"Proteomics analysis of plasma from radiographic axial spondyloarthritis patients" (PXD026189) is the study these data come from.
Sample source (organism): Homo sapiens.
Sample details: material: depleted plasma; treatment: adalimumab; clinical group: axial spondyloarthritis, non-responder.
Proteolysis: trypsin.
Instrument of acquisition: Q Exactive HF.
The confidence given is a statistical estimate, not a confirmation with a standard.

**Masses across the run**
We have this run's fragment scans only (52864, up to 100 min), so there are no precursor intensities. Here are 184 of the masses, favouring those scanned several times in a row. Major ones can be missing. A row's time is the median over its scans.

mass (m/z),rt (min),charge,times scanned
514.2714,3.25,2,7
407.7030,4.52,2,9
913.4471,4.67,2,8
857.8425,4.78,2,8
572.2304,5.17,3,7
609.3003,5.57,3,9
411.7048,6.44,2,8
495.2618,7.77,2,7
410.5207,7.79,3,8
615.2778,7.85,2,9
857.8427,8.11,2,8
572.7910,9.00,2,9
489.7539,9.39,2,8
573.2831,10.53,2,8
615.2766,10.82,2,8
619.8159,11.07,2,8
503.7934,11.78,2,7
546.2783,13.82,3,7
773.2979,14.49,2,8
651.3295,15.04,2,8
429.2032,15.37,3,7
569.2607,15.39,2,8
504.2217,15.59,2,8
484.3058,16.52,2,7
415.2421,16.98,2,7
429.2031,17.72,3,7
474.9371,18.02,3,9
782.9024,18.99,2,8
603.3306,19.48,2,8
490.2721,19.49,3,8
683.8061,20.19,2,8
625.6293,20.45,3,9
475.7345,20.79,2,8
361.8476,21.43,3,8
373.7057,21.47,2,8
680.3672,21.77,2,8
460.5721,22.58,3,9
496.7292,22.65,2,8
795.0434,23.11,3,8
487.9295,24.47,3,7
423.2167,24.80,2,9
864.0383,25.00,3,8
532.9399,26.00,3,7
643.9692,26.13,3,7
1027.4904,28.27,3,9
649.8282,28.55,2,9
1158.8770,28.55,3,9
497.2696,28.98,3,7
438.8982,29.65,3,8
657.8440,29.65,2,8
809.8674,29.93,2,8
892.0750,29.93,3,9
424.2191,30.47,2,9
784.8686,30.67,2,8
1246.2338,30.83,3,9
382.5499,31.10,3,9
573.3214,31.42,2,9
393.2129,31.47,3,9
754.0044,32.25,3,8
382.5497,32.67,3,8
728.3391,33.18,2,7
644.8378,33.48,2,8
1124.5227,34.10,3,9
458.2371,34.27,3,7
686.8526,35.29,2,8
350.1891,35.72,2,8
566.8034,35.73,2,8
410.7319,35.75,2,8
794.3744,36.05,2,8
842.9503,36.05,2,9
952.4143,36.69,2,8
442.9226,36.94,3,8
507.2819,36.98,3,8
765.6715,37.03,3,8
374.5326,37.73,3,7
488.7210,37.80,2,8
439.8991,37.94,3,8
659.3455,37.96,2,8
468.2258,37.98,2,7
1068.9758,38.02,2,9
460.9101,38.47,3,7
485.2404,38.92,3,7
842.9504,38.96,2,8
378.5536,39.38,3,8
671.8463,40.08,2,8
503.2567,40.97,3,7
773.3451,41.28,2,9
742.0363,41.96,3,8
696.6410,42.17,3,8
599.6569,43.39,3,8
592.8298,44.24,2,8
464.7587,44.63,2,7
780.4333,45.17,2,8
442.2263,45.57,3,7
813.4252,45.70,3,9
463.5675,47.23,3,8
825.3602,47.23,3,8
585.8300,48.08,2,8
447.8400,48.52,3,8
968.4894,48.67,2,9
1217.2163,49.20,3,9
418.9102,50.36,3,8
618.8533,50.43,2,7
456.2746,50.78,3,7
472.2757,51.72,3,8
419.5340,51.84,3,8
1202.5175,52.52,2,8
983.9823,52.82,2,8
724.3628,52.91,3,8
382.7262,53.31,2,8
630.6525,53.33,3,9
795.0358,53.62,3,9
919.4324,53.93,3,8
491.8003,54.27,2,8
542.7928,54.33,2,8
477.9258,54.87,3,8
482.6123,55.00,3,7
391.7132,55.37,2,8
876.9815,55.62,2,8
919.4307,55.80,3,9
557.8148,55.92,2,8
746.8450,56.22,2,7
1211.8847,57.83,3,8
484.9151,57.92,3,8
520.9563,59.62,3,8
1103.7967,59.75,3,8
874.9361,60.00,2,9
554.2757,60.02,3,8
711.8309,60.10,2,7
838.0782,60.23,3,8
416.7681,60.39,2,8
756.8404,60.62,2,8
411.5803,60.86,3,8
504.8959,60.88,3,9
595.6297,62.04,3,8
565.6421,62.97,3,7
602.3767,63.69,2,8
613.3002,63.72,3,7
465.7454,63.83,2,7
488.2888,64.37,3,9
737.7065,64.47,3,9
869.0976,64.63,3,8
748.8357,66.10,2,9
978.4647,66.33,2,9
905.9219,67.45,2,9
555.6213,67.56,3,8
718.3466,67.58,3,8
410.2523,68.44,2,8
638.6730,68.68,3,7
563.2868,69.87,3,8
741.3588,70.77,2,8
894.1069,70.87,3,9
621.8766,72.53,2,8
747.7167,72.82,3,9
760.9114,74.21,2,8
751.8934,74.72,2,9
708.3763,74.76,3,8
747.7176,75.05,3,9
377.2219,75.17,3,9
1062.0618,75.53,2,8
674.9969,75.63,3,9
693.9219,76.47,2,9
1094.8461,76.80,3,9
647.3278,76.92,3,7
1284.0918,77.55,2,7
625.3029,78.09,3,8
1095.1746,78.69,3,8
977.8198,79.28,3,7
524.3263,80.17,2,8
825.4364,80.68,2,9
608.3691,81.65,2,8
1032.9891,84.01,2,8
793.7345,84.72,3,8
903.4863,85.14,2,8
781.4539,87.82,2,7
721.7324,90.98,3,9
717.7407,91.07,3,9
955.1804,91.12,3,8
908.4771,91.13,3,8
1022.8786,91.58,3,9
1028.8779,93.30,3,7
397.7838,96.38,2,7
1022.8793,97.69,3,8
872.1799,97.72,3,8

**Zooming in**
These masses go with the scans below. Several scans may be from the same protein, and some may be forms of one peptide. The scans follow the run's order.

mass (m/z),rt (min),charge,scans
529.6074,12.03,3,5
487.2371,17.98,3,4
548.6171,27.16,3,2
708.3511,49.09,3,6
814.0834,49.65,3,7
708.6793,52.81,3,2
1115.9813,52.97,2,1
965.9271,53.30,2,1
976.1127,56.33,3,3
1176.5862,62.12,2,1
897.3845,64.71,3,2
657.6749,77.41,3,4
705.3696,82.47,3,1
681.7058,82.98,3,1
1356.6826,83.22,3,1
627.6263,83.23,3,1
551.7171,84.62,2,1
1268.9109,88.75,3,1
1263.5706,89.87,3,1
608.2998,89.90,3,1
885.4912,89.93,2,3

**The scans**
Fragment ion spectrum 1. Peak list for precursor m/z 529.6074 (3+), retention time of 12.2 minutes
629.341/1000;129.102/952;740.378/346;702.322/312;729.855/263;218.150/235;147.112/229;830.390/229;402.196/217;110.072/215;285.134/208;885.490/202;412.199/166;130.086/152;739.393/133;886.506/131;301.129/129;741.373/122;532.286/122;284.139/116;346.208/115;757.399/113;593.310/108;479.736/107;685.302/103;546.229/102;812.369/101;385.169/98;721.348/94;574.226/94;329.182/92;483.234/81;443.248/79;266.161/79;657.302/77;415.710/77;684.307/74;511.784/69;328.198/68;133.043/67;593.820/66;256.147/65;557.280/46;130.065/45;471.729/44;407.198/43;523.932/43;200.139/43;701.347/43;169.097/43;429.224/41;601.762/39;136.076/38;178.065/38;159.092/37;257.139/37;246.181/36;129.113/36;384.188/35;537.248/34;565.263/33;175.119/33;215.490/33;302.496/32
Marked peaks: 110.072 = H immonium | 129.102 = y1-H2O | 130.086 = y1-NH3 | 136.076 = Y immonium | 147.112 = y1 | 159.092 = W immonium | 169.097 = b2-NH3 | 200.139 = y2-H2O | 218.150 = y2 | 266.161 = internal-HK | 284.139 = internal-PW | 301.129 = internal-YH | 328.198 = y3-H2O | 329.182 = y3-NH3 | 346.208 = y3 | 384.188 = b4-H2O | 385.169 = b4-NH3 | 402.196 = b4 | 407.198 = b7-NH3^2 | 412.199 = internal-QPW | 415.710 = b7^2 | 429.224 = internal-YHK | 443.248 = y7^2 | 479.736 = b8^2 | 483.234 = internal-PWQA | 511.784 = y8^2 | 523.932 = p-NH3^3 | 532.286 = y4 | 557.280 = internal-YHKQ | 565.263 = b5 | 593.310 = y9^2 | 629.341 = y5 | 684.307 = b6-H2O | 685.302 = b6-NH3 | 701.347 = y11^2 | 702.322 = b6 | 721.348 = y12-NH3^2 | 729.855 = y12^2 | 740.378 = y6-NH3 | 757.399 = y6 | 885.490 = y7
Shortlist:
1. KGTDYHKQPWQAK: 99%
From: Complement factor B (CFB, P00751)

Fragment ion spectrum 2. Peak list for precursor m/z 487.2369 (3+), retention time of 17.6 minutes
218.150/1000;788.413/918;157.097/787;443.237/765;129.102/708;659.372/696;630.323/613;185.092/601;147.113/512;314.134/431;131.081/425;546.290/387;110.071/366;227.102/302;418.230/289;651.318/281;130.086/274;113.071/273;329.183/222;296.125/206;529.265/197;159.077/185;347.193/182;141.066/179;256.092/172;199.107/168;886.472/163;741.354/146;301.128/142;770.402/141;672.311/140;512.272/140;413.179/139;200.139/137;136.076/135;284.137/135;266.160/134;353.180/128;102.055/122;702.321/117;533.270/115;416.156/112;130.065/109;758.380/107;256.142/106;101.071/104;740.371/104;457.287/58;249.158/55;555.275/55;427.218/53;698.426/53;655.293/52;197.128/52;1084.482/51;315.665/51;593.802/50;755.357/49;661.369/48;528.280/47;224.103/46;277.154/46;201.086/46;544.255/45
Relative to scan 1, this peptide measures about 127.11 Da lighter. Recurring here: scan 1's y1 and y2. Shifted by that mass: scan 1's y7 to 758.380 (y6 here).
Marked peaks: 101.071 = Q immonium | 110.071 = H immonium | 129.102 = y1-H2O | 130.086 = y1-NH3 | 131.081 = a2 | 136.076 = Y immonium | 141.066 = b2-H2O | 147.113 = y1 | 159.077 = b2 | 200.139 = y2-H2O | 218.150 = y2 | 256.092 = b3-H2O | 315.665 = y5^2 | 329.183 = y3-H2O | 347.193 = y3 | 413.179 = internal-PWQ[+0.9840] | 416.156 = internal-DYH | 512.272 = y8^2 | 533.270 = y4 | 593.802 = y9^2 | 630.323 = y5 | 651.318 = y10^2 | 702.321 = b6 | 741.354 = y6-NH3 | 758.380 = y6 | 886.472 = y7
Shortlist:
1. GTDYHKQPWQ[+0.9840]AK: 99%
From: Complement factor B (CFB, P00751)

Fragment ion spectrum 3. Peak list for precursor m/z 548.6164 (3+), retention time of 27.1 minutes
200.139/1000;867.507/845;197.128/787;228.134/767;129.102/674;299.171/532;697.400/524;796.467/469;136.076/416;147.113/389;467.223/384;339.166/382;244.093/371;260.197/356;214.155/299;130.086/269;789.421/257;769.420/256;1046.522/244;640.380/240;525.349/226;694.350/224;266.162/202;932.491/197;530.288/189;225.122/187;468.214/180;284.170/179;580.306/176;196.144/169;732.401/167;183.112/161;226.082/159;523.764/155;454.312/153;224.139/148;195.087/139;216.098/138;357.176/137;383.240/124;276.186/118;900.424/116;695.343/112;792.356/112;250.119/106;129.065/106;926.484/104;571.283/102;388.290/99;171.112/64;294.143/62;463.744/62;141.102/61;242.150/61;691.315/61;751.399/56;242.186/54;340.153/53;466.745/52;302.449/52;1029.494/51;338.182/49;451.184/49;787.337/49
Marked peaks: 129.102 = y1-H2O | 130.086 = y1-NH3 | 136.076 = Y immonium | 147.113 = y1 | 214.155 = a2 | 224.139 = b2-H2O | 225.122 = b2-NH3 | 242.150 = b2 | 242.186 = y2-H2O | 260.197 = y2 | 338.182 = b3-H2O | 339.166 = b3-NH3 | 357.176 = internal-LNE | 388.290 = y3 | 466.745 = y7^2 | 467.223 = b4-H2O | 468.214 = b4-NH3 | 523.764 = y8^2 | 525.349 = y4 | 580.306 = y9^2 | 640.380 = y5 | 694.350 = b6-H2O | 695.343 = b6-NH3 | 751.399 = y6-H2O | 769.420 = y6 | 932.491 = y7 | 1029.494 = y8-NH3 | 1046.522 = y8
Shortlist:
1. QLNEINYEDHKLK: 99%
From: Complement factor B (CFB, P00751)

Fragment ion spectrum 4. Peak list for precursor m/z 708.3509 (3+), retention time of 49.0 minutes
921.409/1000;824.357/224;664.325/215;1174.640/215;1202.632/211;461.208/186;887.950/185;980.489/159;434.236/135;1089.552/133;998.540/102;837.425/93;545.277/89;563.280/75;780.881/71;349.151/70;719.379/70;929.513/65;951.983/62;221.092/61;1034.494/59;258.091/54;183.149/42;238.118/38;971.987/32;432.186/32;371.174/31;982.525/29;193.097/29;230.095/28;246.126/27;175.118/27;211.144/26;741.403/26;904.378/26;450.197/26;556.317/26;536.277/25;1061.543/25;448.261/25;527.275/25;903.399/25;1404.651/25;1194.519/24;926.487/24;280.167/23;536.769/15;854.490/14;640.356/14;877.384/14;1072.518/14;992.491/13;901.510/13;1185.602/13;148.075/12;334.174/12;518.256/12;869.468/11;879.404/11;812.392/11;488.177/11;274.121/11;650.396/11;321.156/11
Marked peaks: 175.118 = y1 | 183.149 = internal-PI-CO | 193.097 = a2 | 211.144 = internal-PI | 221.092 = b2 | 230.095 = internal-PC[+57.0215]-CO | 246.126 = internal-IC[+57.0215]-CO | 258.091 = internal-PC[+57.0215] | 274.121 = internal-IC[+57.0215] | 321.156 = a3 | 349.151 = b3 | 371.174 = internal-PIC[+57.0215] | 432.186 = b4-H2O | 434.236 = y4 | 450.197 = b4 | 461.208 = y8^2 | 488.177 = internal-PC[+57.0215]TE | 527.275 = internal-RPIC[+57.0215] | 536.277 = b9-H2O^2 | 536.769 = b9-NH3^2 | 545.277 = b9^2 | 563.280 = b5 | 664.325 = y6 | 719.379 = b6 | 780.881 = b13^2 | 824.357 = y7 | 837.425 = y14^2 | 887.950 = y15^2 | 903.399 = y8-H2O | 904.378 = y8-NH3 | 921.409 = y8 | 929.513 = b8 | 951.983 = y16^2 | 971.987 = y17-NH3^2 | 980.489 = y17^2 | 1034.494 = y9 | 1072.518 = b9-NH3 | 1089.552 = b9 | 1174.640 = a10 | 1185.602 = b10-NH3 | 1194.519 = y10 | 1202.632 = b10 | 1404.651 = y12
Shortlist:
1. YGQTIRPIC[+57.0215]LPC[+57.0215]TEGTTR: 99%
From: Complement factor B (CFB, P00751)

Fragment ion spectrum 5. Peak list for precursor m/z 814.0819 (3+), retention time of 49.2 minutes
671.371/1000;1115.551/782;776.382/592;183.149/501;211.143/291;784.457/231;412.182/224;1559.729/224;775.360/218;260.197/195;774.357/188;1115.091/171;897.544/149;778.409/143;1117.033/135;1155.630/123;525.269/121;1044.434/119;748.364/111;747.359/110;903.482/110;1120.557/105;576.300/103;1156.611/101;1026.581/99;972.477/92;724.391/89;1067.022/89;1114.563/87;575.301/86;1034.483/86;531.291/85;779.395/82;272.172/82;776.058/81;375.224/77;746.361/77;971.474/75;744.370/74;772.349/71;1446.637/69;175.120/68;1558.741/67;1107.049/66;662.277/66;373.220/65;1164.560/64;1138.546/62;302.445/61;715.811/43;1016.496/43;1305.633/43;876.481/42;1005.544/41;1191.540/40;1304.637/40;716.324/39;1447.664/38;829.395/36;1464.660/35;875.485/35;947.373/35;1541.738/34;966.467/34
Marked peaks: 183.149 = a2 | 211.143 = b2 | 260.197 = y2 | 375.224 = y3 | 412.182 = internal-PAQD | 525.269 = internal-PAQDI | 671.371 = y6 | 772.349 = b13^2 | 776.382 = y20^3 | 784.457 = y7 | 897.544 = y8 | 1016.496 = y17^2 | 1026.581 = y9 | 1067.022 = y18^2 | 1115.551 = y19^2 | 1155.630 = y10
Shortlist:
1. LPPTTTC[+57.0215]QQ[+0.9840]Q[+0.9840]KEELLPAQDIK: 35%
2. LPPTTTC[+57.0215]Q[+0.9840]QQ[+0.9840]KEELLPAQDIK: 30%
3. LPPTTTC[+57.0215]Q[+0.9840]Q[+0.9840]QKEELLPAQDIK: 30%
From: Complement factor B (CFB, P00751)

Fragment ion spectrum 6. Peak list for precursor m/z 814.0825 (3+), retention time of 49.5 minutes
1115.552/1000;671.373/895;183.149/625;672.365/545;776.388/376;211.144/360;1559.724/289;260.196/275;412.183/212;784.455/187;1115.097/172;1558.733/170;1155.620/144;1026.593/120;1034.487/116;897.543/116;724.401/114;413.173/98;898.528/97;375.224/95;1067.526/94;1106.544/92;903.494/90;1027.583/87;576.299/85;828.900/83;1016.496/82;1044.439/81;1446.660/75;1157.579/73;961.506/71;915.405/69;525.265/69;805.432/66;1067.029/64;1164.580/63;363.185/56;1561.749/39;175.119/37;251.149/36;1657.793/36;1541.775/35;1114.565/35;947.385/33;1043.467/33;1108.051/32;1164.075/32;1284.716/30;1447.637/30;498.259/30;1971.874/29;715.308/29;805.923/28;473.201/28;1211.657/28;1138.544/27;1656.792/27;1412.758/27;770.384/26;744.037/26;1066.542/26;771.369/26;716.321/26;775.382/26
Marked peaks: 183.149 = a2 | 211.144 = b2 | 260.196 = y2 | 375.224 = y3 | 412.183 = internal-PAQD | 498.259 = internal-PPTTT | 525.265 = internal-PAQDI | 671.373 = y6 | 744.037 = y19^3 | 771.369 = b7 | 776.388 = y20^3 | 784.455 = y7 | 828.900 = b14^2 | 897.543 = y8 | 1016.496 = y17^2 | 1026.593 = y9 | 1067.029 = y18^2 | 1067.526 = y18^2 M+1 | 1106.544 = y19-H2O^2 | 1115.552 = y19^2 | 1138.544 = b20-H2O^2 | 1155.620 = y10 | 1164.075 = y20^2 | 1164.580 = y20^2 M+1 | 1412.758 = y12 | 1656.792 = b14 | 1657.793 = b14 M+1
Shortlist:
1. LPPTTTC[+57.0215]Q[+0.9840]QQ[+0.9840]KEELLPAQDIK: 45%
2. LPPTTTC[+57.0215]QQ[+0.9840]Q[+0.9840]KEELLPAQDIK: 45%
3. LPPTTTC[+57.0215]Q[+0.9840]Q[+0.9840]QKEELLPAQDIK: 5%
From: Complement factor B (CFB, P00751)

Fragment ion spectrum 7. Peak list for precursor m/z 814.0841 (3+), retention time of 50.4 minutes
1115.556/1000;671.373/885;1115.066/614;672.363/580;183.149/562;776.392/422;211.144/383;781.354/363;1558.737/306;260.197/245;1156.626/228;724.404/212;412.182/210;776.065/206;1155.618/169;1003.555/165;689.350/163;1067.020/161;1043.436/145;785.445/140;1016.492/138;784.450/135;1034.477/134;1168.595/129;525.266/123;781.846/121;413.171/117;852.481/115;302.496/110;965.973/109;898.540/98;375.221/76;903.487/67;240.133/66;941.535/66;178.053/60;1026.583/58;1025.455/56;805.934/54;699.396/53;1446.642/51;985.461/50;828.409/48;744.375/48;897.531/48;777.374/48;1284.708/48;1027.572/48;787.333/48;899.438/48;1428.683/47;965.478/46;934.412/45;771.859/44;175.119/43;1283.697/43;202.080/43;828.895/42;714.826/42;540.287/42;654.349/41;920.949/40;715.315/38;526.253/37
Marked peaks: 183.149 = a2 | 211.144 = b2 | 260.197 = y2 | 375.221 = y3 | 413.171 = internal-PAQ[+0.9840]D | 526.253 = internal-PAQ[+0.9840]DI | 654.349 = y6-H2O | 672.363 = y6 | 771.859 = b13^2 | 776.392 = y20^3 | 785.445 = y7 | 828.409 = b14^2 | 898.540 = y8 | 899.438 = b8 | 965.973 = y16^2 | 1016.492 = y17^2 | 1027.572 = y9 | 1067.020 = y18^2 | 1115.556 = y19^2 | 1156.626 = y10 | 1284.708 = y11
Shortlist:
1. LPPTTTC[+57.0215]QQ[+0.9840]QKEELLPAQ[+0.9840]DIK: 40%
2. LPPTTTC[+57.0215]QQQ[+0.9840]KEELLPAQ[+0.9840]DIK: 35%
3. LPPTTTC[+57.0215]Q[+0.9840]QQKEELLPAQ[+0.9840]DIK: 20%
From: Complement factor B (CFB, P00751)

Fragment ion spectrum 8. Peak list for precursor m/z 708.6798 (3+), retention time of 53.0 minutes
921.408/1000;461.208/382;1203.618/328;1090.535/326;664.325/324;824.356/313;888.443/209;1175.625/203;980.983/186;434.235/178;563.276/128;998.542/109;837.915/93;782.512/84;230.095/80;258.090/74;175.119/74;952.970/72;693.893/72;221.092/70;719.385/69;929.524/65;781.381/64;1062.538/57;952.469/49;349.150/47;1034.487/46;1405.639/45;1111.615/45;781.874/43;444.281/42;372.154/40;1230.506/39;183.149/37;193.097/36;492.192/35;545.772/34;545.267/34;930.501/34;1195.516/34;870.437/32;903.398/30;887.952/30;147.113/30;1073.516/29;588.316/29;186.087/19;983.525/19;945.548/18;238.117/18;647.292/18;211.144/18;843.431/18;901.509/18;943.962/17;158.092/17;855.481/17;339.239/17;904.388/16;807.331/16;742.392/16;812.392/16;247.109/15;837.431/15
Marked peaks: no assignments
Shortlist: no confident match

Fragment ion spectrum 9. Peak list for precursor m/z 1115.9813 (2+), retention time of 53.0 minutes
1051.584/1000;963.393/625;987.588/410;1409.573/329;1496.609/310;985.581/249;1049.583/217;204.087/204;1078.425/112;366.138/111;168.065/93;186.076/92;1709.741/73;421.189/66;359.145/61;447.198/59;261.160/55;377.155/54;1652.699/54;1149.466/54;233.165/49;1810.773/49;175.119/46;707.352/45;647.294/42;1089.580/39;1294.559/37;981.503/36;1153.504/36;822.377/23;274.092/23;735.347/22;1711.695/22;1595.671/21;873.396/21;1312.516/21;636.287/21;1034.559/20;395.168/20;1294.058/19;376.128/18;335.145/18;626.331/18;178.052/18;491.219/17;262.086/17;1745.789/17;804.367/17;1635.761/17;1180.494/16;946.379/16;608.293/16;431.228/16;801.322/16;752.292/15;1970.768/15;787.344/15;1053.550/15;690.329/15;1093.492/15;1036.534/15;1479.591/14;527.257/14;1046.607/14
Marked peaks: 233.165 = a2 | 261.160 = b2 | 376.128 = internal-NTC[+57.0215] | 421.189 = b3 | 491.219 = y5 | 636.287 = b6 | 707.352 = a7 | 735.347 = b7 | 752.292 = y7 | 804.367 = b8-H2O | 822.377 = b8 | 946.379 = y9-NH3 | 963.393 = y9 | 1078.425 = y10 | 1149.466 = y11 | 1312.516 = y12 | 1409.573 = y13 | 1479.591 = y14-NH3 | 1496.609 = y14 | 1595.671 = y15 | 1652.699 = y16 | 1709.741 = y17 | 1810.773 = y18 | 1970.768 = y19
Shortlist:
1. FLC[+57.0215]TGGVSPYADPNTC[+57.0215]RGDSG: 99%
From: Complement factor B (CFB, P00751)

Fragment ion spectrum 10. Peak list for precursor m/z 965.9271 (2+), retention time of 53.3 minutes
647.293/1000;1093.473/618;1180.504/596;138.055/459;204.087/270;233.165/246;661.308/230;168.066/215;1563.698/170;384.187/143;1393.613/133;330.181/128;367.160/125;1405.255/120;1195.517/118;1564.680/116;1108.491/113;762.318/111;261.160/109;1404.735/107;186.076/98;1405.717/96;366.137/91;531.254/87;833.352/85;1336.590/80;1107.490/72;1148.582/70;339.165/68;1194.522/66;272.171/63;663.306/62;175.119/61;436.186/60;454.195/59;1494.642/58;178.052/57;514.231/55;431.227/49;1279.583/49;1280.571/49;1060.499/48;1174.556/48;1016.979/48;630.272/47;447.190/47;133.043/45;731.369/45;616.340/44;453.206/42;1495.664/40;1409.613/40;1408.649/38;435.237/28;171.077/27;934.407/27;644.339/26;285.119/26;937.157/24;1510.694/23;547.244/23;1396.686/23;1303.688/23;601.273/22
Marked peaks: no assignments
Shortlist: unidentified

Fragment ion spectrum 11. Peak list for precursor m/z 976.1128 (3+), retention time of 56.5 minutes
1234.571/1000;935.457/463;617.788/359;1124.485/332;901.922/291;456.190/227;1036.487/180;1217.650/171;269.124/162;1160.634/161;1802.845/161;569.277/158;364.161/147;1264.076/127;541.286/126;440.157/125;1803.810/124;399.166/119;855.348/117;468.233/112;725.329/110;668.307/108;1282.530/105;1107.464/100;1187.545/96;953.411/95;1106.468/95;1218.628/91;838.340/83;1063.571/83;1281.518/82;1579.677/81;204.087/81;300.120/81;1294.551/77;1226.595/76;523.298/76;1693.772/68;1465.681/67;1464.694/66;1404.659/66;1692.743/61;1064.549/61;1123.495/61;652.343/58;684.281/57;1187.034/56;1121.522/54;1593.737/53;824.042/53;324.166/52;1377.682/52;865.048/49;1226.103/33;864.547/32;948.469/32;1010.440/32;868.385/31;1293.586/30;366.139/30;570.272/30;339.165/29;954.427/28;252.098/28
Marked peaks: 948.469 = b8-H2O
Shortlist:
1. KAEC[+57.0215]RAIHC[+57.0215]PRPHDFEN[+0.9840]GEYWPR: 40%
2. KAEC[+57.0215]RAIHC[+57.0215]PRPHDFENGEYWPR with an M+1 precursor: 5%
3. other: 55%
From: Complement factor B (CFB, P00751), if the peptide is right

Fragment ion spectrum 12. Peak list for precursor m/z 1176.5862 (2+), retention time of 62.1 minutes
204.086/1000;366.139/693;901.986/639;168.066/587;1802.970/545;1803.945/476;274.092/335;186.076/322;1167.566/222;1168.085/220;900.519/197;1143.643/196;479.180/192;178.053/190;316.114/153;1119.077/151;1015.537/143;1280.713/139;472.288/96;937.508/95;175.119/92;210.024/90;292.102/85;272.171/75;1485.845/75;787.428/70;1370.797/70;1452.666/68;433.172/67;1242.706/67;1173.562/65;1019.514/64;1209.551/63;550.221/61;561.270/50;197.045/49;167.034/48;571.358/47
Marked peaks: 175.119 = y1 | 272.171 = y2 | 316.114 = b3 | 433.172 = internal-PGYD | 472.288 = y4 | 479.180 = b4 | 550.221 = b5 | 561.270 = internal-PGYDK | 571.358 = y5 | 787.428 = y7 | 900.519 = y8 | 901.986 = y16^2 | 937.508 = y17^2 | 1015.537 = y9 | 1119.077 = y20^2 | 1143.643 = y10 | 1168.085 = p-NH3^2 | 1209.551 = b11 | 1242.706 = y11 | 1370.797 = y12 | 1452.666 = b13 | 1485.845 = y13 | 1802.970 = y16
Shortlist:
1. DAQ[+0.9840]YAPGYDKVKDISEVVTPR: 95%
From: Complement factor B (CFB, P00751)

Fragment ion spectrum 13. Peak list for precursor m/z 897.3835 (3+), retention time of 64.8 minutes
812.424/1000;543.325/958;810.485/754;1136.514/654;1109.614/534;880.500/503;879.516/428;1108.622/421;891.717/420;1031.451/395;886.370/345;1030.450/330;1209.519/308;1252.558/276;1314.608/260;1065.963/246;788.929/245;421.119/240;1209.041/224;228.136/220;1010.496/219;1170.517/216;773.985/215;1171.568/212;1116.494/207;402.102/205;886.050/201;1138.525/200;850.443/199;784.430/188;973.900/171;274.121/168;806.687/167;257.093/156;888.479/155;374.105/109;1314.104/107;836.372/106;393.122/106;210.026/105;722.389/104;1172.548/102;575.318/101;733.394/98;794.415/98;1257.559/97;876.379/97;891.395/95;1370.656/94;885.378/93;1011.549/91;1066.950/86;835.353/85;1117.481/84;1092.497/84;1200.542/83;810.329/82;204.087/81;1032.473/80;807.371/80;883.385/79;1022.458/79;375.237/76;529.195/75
Marked peaks: 274.121 = b2 | 543.325 = y5 | 810.485 = y8 | 885.378 = y17-NH3^2 | 886.370 = b8-H2O | 891.395 = p-H2O^3 | 891.717 = p-NH3^3 | 973.900 = y18^2 | 1011.549 = y10 | 1030.450 = y19^2 | 1065.963 = y20^2 | 1116.494 = y21^2 | 1171.568 = y11 | 1209.041 = y23^2 | 1252.558 = y24^2
Shortlist:
1. WSGQTAIC[+57.0215]DNGAGYC[+57.0215]SNPGIPIGTR and a calcium ion in place of two protons (+37.947 Da), position not fixed by the fragments: 40%
2. other: 60%
From: Complement factor B (CFB, P00751), if the peptide is right

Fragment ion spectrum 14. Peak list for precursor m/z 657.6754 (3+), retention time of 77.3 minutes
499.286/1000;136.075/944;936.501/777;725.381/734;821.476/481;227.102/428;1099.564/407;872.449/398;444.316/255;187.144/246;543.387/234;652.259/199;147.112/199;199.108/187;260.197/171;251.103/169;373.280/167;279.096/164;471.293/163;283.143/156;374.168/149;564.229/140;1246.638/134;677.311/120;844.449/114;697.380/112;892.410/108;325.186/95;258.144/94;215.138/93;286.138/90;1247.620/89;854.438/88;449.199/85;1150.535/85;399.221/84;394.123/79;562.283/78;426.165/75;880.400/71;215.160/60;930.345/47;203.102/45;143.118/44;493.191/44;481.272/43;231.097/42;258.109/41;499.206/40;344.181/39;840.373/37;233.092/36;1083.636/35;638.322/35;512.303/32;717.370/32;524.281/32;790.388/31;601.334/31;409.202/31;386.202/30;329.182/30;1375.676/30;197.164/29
Marked peaks: 136.075 = Y immonium | 147.112 = y1 | 187.144 = y3^2 | 199.108 = internal-PE-CO | 227.102 = internal-PE | 251.103 = internal-YD-CO | 258.109 = internal-EAG | 258.144 = b2 | 260.197 = y2 | 279.096 = internal-YD | 286.138 = internal-DVA | 329.182 = b3 | 373.280 = y3 | 374.168 = internal-PEF | 386.202 = b4 | 394.123 = internal-DYD | 399.221 = internal-DVAL | 426.165 = internal-FYD | 444.316 = y4 | 449.199 = internal-YDVA | 471.293 = a5 | 481.272 = b5-H2O | 493.191 = internal-DYDV | 499.286 = b5 | 543.387 = y5 | 652.259 = internal-PEFYD | 725.381 = b7 | 821.476 = y7 | 844.449 = a8 | 854.438 = b8-H2O | 872.449 = b8 | 936.501 = y8 | 1099.564 = y9 | 1150.535 = b10 | 1246.638 = y10 | 1375.676 = y11
Shortlist:
1. KEAGIPEFYDYDVALIK: 99%
From: Complement factor B (CFB, P00751)

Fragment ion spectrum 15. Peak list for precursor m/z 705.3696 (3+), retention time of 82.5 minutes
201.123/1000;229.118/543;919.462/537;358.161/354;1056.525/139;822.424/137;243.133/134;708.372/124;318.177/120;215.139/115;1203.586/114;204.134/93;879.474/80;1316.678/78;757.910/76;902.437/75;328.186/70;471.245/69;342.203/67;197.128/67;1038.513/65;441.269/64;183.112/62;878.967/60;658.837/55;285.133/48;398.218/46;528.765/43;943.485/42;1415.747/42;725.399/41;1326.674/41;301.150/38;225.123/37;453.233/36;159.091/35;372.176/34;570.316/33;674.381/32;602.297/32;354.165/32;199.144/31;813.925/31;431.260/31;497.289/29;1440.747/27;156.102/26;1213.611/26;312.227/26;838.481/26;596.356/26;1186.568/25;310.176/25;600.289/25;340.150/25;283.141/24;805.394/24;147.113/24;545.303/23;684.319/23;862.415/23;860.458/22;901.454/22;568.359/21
Marked peaks: 147.113 = y1 | 199.144 = internal-VV | 201.123 = a2 | 204.134 = y2 | 215.139 = internal-LE-CO | 225.123 = internal-LE-H2O | 229.118 = b2 | 243.133 = internal-LE | 285.133 = internal-FH | 301.150 = y3-NH3 | 310.176 = internal-EVV-H2O | 312.227 = internal-VVL | 318.177 = y3 | 328.186 = internal-EVV | 340.150 = b3-H2O | 342.203 = internal-IEV | 354.165 = internal-EIE-H2O | 358.161 = b3 | 372.176 = internal-EIE | 398.218 = internal-LFH | 431.260 = y4 | 441.269 = internal-IEVV | 453.233 = b4-H2O | 471.245 = b4 | 497.289 = internal-VLFH | 528.765 = y9^2 | 545.303 = y5 | 600.289 = b5 | 602.297 = y10^2 | 658.837 = y11^2 | 708.372 = y6 | 757.910 = y13^2 | 813.925 = y14-NH3^2 | 878.967 = y15^2 | 879.474 = y15^2 M+1 | 902.437 = y8-NH3 | 919.462 = y8 | 943.485 = y16^2 | 1056.525 = y9 | 1186.568 = y10-NH3 | 1203.586 = y10 | 1316.678 = y11 | 1415.747 = y12
Shortlist:
1. DLEIEVVLFHPNYNINGK: 99%
From: Complement factor B (CFB, P00751)

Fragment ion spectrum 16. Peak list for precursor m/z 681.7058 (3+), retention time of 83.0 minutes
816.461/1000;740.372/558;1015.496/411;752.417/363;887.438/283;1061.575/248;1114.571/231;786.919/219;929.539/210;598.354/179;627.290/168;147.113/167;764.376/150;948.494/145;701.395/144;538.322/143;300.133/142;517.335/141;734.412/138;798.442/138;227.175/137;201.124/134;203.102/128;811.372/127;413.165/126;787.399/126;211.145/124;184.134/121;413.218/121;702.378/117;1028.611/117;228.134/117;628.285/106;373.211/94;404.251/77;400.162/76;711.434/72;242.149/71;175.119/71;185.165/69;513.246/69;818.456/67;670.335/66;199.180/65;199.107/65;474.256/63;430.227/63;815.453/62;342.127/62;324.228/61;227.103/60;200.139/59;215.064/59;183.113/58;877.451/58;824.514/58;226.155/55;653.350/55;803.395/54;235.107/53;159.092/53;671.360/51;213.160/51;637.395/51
Marked peaks: 147.113 = y1 | 159.092 = W immonium | 185.165 = internal-VL-CO | 200.139 = internal-IN-CO | 211.145 = internal-LP | 213.160 = internal-VL | 228.134 = internal-IN | 235.107 = a2 | 300.133 = internal-PW[+15.9949] | 400.162 = b3 | 404.251 = y3 | 413.218 = internal-LPW[+15.9949] | 513.246 = b4 | 517.335 = y4 | 627.290 = b5 | 701.395 = y5-H2O | 702.378 = y5-NH3 | 740.372 = b6 | 798.442 = y6-H2O | 816.461 = y6 | 887.438 = b7 | 929.539 = y7 | 1015.496 = b8 | 1028.611 = y8 | 1114.571 = b9
Shortlist:
1. DFHINLFQVLPW[+15.9949]LKEK: 70%
2. other: 30%
From: Complement factor B (CFB, P00751), if the peptide is right

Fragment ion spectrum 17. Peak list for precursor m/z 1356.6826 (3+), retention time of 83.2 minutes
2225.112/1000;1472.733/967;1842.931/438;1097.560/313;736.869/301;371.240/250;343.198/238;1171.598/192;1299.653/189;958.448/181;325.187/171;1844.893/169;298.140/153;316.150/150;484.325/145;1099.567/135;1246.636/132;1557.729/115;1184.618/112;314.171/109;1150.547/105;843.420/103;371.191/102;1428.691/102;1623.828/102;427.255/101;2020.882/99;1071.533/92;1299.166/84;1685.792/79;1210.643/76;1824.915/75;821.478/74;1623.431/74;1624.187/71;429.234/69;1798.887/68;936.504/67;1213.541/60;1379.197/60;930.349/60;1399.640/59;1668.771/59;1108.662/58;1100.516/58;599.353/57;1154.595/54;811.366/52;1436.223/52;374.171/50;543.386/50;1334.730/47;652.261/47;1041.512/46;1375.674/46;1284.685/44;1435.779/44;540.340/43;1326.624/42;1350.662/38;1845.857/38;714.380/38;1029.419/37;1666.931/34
Against scan 14, this peptide measures about 2097.02 Da heavier. Recurring here: that scan's y5, y7, y8, y9, y10 and y11.
Marked peaks: 371.191 = internal-EAGI | 374.171 = internal-PEF | 543.386 = y5 | 652.261 = internal-PEFYD | 736.869 = y12^2 | 821.478 = y7 | 936.504 = y8 | 1099.567 = y9 | 1246.636 = y10 | 1375.674 = y11 | 1428.691 = y25-NH3^2 | 1472.733 = y12 | 1668.771 = b14-NH3 | 1685.792 = b14 | 1798.887 = b15 | 1824.915 = y16-H2O | 1842.931 = y16
Shortlist:
1. DLEIEVVLFHPN[+0.9840]YN[+0.9840]INGKKEAGIPEFYDYDVALIK: 60%
2. other: 40%
From: Complement factor B (CFB, P00751), if the peptide is right

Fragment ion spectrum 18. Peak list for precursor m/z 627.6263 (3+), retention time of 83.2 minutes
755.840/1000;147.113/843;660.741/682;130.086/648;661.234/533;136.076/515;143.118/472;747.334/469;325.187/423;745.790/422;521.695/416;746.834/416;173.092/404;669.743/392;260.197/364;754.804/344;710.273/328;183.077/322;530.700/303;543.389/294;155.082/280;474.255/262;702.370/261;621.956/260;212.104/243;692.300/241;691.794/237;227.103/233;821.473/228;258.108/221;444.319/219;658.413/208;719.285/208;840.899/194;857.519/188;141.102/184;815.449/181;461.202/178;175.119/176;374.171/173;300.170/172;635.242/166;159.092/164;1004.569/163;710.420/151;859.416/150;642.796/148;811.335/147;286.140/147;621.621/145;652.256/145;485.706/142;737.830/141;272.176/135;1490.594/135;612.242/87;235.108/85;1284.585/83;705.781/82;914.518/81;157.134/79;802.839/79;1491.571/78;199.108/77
Relative to scan 14, this peptide measures about 90.15 Da lighter. Shared peaks include that scan's y1, y2, y4, y5 and y7. Shifted by that mass: that scan's b7 to 635.242 (b6 here).
Marked peaks: 130.086 = y1-NH3 | 136.076 = Y immonium | 147.113 = y1 | 173.092 = a2 | 183.077 = b2-H2O | 258.108 = b3 | 260.197 = y2 | 286.140 = internal-DVA | 444.319 = y4 | 543.389 = y5 | 621.621 = p-H2O^3 | 621.956 = p-NH3^3 | 635.242 = b6 | 658.413 = y6 | 746.834 = y12-H2O^2 | 747.334 = y12-NH3^2 | 755.840 = y12^2 | 821.473 = y7 | 840.899 = y14^2 | 1490.594 = b13-H2O
Shortlist:
1. EAGIPEFYDYDVALIK + a calcium ion in place of two protons (+37.947 Da) (site open): 90%
From: Complement factor B (CFB, P00751)

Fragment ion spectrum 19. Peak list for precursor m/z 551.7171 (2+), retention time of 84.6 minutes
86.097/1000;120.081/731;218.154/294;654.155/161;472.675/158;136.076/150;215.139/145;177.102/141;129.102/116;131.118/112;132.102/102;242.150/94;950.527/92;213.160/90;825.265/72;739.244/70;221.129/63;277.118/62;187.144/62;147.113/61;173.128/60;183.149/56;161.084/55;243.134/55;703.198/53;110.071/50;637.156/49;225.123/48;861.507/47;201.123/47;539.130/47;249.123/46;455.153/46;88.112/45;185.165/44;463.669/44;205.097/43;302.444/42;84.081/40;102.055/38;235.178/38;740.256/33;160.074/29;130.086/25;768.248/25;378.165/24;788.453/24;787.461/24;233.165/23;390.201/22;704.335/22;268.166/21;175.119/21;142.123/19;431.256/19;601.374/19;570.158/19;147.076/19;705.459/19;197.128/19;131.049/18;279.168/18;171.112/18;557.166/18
Marked peaks: 86.097 = L/I immonium | 102.055 = E immonium | 120.081 = F immonium | 132.102 = y1 | 171.112 = internal-LG | 177.102 = internal-GF-CO | 205.097 = internal-GF | 225.123 = b2-NH3 | 242.150 = b2 | 279.168 = y2 | 539.130 = b4 | 654.155 = b5
Shortlist:
1. LQDEDLGFL with an iron(III) ion in place of three protons (+52.911 Da) (unlocalised): 65%
2. other: 35%
From: Complement factor B (CFB, P00751), if the peptide is right

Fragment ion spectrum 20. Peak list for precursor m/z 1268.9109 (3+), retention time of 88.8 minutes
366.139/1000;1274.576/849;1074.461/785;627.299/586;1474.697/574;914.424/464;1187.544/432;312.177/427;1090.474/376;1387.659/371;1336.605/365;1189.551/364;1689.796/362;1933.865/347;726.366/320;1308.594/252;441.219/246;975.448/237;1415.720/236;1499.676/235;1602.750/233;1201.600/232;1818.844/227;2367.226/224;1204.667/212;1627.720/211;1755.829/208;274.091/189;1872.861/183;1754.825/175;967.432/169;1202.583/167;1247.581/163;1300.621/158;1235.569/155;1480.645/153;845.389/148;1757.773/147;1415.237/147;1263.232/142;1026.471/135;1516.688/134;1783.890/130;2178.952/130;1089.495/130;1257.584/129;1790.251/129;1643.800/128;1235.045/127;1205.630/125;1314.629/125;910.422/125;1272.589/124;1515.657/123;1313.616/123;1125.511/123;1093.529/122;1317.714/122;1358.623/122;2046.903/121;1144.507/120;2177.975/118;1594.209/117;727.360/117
Marked peaks: 312.177 = y2 | 441.219 = y3 | 627.299 = y4 | 726.366 = y5 | 845.389 = y14^2 | 914.424 = y7 | 967.432 = y16^2 | 975.448 = b8 | 1026.471 = b9-CH4SO | 1074.461 = y8 | 1089.495 = y18^2 | 1090.474 = b9 | 1144.507 = y19-H2O^2 | 1187.544 = y9 | 1189.551 = b10 | 1235.045 = y20^2 | 1263.232 = p-NH3^3 | 1274.576 = y10 | 1308.594 = y21^2 | 1336.605 = b11 | 1387.659 = y11 | 1474.697 = y12 | 1499.676 = b12 | 1602.750 = y13 | 1627.720 = b13 | 1689.796 = y14 | 1818.844 = y15 | 1933.865 = y16 | 2046.903 = y17 | 2177.975 = y18
Shortlist:
1. VKDM[+15.9949]ENLEDVFYQMIDESQSLSLC[+57.0215]GMVWEHR: 99%
From: Complement factor B (CFB, P00751)

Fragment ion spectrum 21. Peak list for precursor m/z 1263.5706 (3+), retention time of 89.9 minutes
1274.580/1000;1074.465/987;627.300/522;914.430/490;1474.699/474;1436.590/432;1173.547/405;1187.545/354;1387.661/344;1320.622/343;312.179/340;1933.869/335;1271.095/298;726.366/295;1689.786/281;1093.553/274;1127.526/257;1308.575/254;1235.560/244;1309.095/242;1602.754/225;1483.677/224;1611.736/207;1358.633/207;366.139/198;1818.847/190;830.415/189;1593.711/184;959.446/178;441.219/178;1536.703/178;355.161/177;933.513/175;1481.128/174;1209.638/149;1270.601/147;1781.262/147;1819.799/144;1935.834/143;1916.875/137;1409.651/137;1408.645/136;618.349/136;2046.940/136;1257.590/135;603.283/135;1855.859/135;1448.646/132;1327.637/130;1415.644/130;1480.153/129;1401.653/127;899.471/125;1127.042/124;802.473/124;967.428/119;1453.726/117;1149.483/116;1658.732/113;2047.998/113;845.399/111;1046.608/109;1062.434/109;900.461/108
Relative to scan 20, the neutral mass is about 16.02 Da lighter. Recurring here: that scan's y13, y14, y14^2, y15, y16, y16^2, y17 and y21^2. Shifted by that mass: scan 20's b8 to 959.446, b9 to 1074.465, b10 to 1173.547, b12 to 1483.677.
Marked peaks: 312.179 = y2 | 441.219 = y3 | 603.283 = b5 | 627.300 = y4 | 726.366 = y5 | 830.415 = b7 | 845.399 = y14^2 | 914.430 = y7 | 959.446 = b8 | 967.428 = y16^2 | 1074.465 = b9 | 1149.483 = b19-NH3^2 | 1173.547 = b10 | 1187.545 = y9 | 1257.590 = p-H2O^3 | 1274.580 = y10 | 1308.575 = y21^2 | 1320.622 = b11 | 1387.661 = y11 | 1415.644 = y23^2 | 1474.699 = y12 | 1480.153 = y24^2 | 1483.677 = b12 | 1536.703 = y25^2 | 1593.711 = y26^2 | 1602.754 = y13 | 1611.736 = b13 | 1689.786 = y14 | 1781.262 = y29^2 | 1818.847 = y15 | 1855.859 = b15 | 1933.869 = y16 | 2046.940 = y17
Shortlist:
1. VKDMENLEDVFYQMIDESQSLSLC[+57.0215]GMVWEHR: 99%
From: Complement factor B (CFB, P00751)

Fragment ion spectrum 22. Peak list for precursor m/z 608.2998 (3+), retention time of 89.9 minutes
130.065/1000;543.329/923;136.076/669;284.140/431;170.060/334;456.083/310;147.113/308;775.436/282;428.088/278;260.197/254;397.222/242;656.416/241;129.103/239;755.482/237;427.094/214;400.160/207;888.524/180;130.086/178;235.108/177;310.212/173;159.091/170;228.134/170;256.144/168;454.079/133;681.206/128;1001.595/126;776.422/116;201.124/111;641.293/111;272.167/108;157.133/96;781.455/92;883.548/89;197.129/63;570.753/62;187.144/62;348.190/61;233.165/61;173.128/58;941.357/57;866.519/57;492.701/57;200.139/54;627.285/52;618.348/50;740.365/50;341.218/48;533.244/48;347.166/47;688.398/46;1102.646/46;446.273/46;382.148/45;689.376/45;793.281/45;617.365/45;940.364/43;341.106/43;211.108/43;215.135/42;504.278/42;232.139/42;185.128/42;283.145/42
Marked peaks: no assignments
Shortlist: no peptide assigned

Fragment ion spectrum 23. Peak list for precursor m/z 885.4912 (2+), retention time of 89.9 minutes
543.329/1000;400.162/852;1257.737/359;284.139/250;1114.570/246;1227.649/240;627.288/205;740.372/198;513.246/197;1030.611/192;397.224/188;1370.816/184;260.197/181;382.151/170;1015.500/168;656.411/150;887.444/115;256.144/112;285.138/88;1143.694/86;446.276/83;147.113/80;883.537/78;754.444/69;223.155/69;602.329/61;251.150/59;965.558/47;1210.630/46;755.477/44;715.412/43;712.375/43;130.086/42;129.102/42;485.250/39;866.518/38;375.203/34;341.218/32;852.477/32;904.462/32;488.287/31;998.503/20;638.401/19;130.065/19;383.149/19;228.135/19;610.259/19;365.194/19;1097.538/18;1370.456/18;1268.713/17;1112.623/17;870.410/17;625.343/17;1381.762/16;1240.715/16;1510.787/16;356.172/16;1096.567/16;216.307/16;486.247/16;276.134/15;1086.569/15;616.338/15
Marked peaks: 129.102 = y1-H2O | 130.086 = y1-NH3 | 147.113 = y1 | 223.155 = internal-HI-CO | 228.135 = internal-IN | 251.150 = internal-HI | 256.144 = internal-PW-CO | 260.197 = y2 | 276.134 = internal-FQ | 284.139 = internal-PW | 341.218 = internal-INL | 365.194 = internal-HIN | 375.203 = internal-NLF | 382.151 = b3-H2O | 397.224 = internal-LPW | 400.162 = b3 | 446.276 = y3 | 485.250 = a4 | 488.287 = internal-INLF | 513.246 = b4 | 543.329 = y4 | 610.259 = b5-NH3 | 627.288 = b5 | 656.411 = y5 | 712.375 = a6 | 740.372 = b6 | 754.444 = y12^2 | 755.477 = y6 | 866.518 = y7-NH3 | 870.410 = b7-NH3 | 883.537 = y7 | 887.444 = b7 | 1015.500 = b8 | 1030.611 = y8 | 1086.569 = a9 | 1096.567 = b9-H2O | 1097.538 = b9-NH3 | 1114.570 = b9 | 1143.694 = y9 | 1210.630 = b10-NH3 | 1227.649 = b10 | 1240.715 = y10-NH3 | 1257.737 = y10 | 1370.816 = y11 | 1510.787 = b12
Shortlist:
1. DFHINLFQVLPWLK: 99%
From: Complement factor B (CFB, P00751)

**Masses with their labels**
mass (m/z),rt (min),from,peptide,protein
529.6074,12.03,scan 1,KGTDYHKQPWQAK,CFB
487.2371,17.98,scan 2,GTDYHKQPWQ[+0.9840]AK,CFB
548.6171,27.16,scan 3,QLNEINYEDHKLK,CFB
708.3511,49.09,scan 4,YGQTIRPIC[+57.0215]LPC[+57.0215]TEGTTR,CFB
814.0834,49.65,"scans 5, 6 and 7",LPPTTTC[+57.0215]Q[+0.9840]QQ[+0.9840]KEELLPAQDIK (site uncertain),CFB
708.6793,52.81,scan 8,no label,-
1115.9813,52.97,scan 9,FLC[+57.0215]TGGVSPYADPNTC[+57.0215]RGDSG,CFB
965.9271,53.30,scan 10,no label,-
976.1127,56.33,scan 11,KAEC[+57.0215]RAIHC[+57.0215]PRPHDFEN[+0.9840]GEYWPR (only a guess),"CFB, if the peptide is right"
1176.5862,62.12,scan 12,DAQ[+0.9840]YAPGYDKVKDISEVVTPR,CFB
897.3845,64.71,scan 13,"WSGQTAIC[+57.0215]DNGAGYC[+57.0215]SNPGIPIGTR and a calcium ion in place of two protons (+37.947 Da), position not fixed by the fragments (only a guess)","CFB, if the peptide is right"
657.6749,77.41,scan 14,KEAGIPEFYDYDVALIK,CFB
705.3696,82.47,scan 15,DLEIEVVLFHPNYNINGK,CFB
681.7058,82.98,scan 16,DFHINLFQVLPW[+15.9949]LKEK (uncertain),"CFB, if the peptide is right"
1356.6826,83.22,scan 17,DLEIEVVLFHPN[+0.9840]YN[+0.9840]INGKKEAGIPEFYDYDVALIK (uncertain),"CFB, if the peptide is right"
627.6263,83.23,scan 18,EAGIPEFYDYDVALIK with a calcium ion in place of two protons (+37.947 Da); the site is not settled,CFB
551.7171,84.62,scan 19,"LQDEDLGFL and an iron(III) ion in place of three protons (+52.911 Da), position not fixed by the fragments (uncertain)","CFB, if the peptide is right"
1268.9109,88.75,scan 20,VKDM[+15.9949]ENLEDVFYQMIDESQSLSLC[+57.0215]GMVWEHR,CFB
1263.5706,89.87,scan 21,VKDMENLEDVFYQMIDESQSLSLC[+57.0215]GMVWEHR,CFB
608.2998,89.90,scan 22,no label,-
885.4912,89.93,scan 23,DFHINLFQVLPWLK,CFB

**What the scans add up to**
- Scans 1, 2, 3, 4, 5, 6, 7, 9, 12, 14, 15, 18, 20, 21 and 23: 12 peptides of Complement factor B (CFB, P00751). These scans cover residues 338-350, 455-498, 547-581, 588-605, 609-629, 659-700 and 740-753 of its 764 residues. Scans 11, 13, 16, 17 and 19 may belong here too.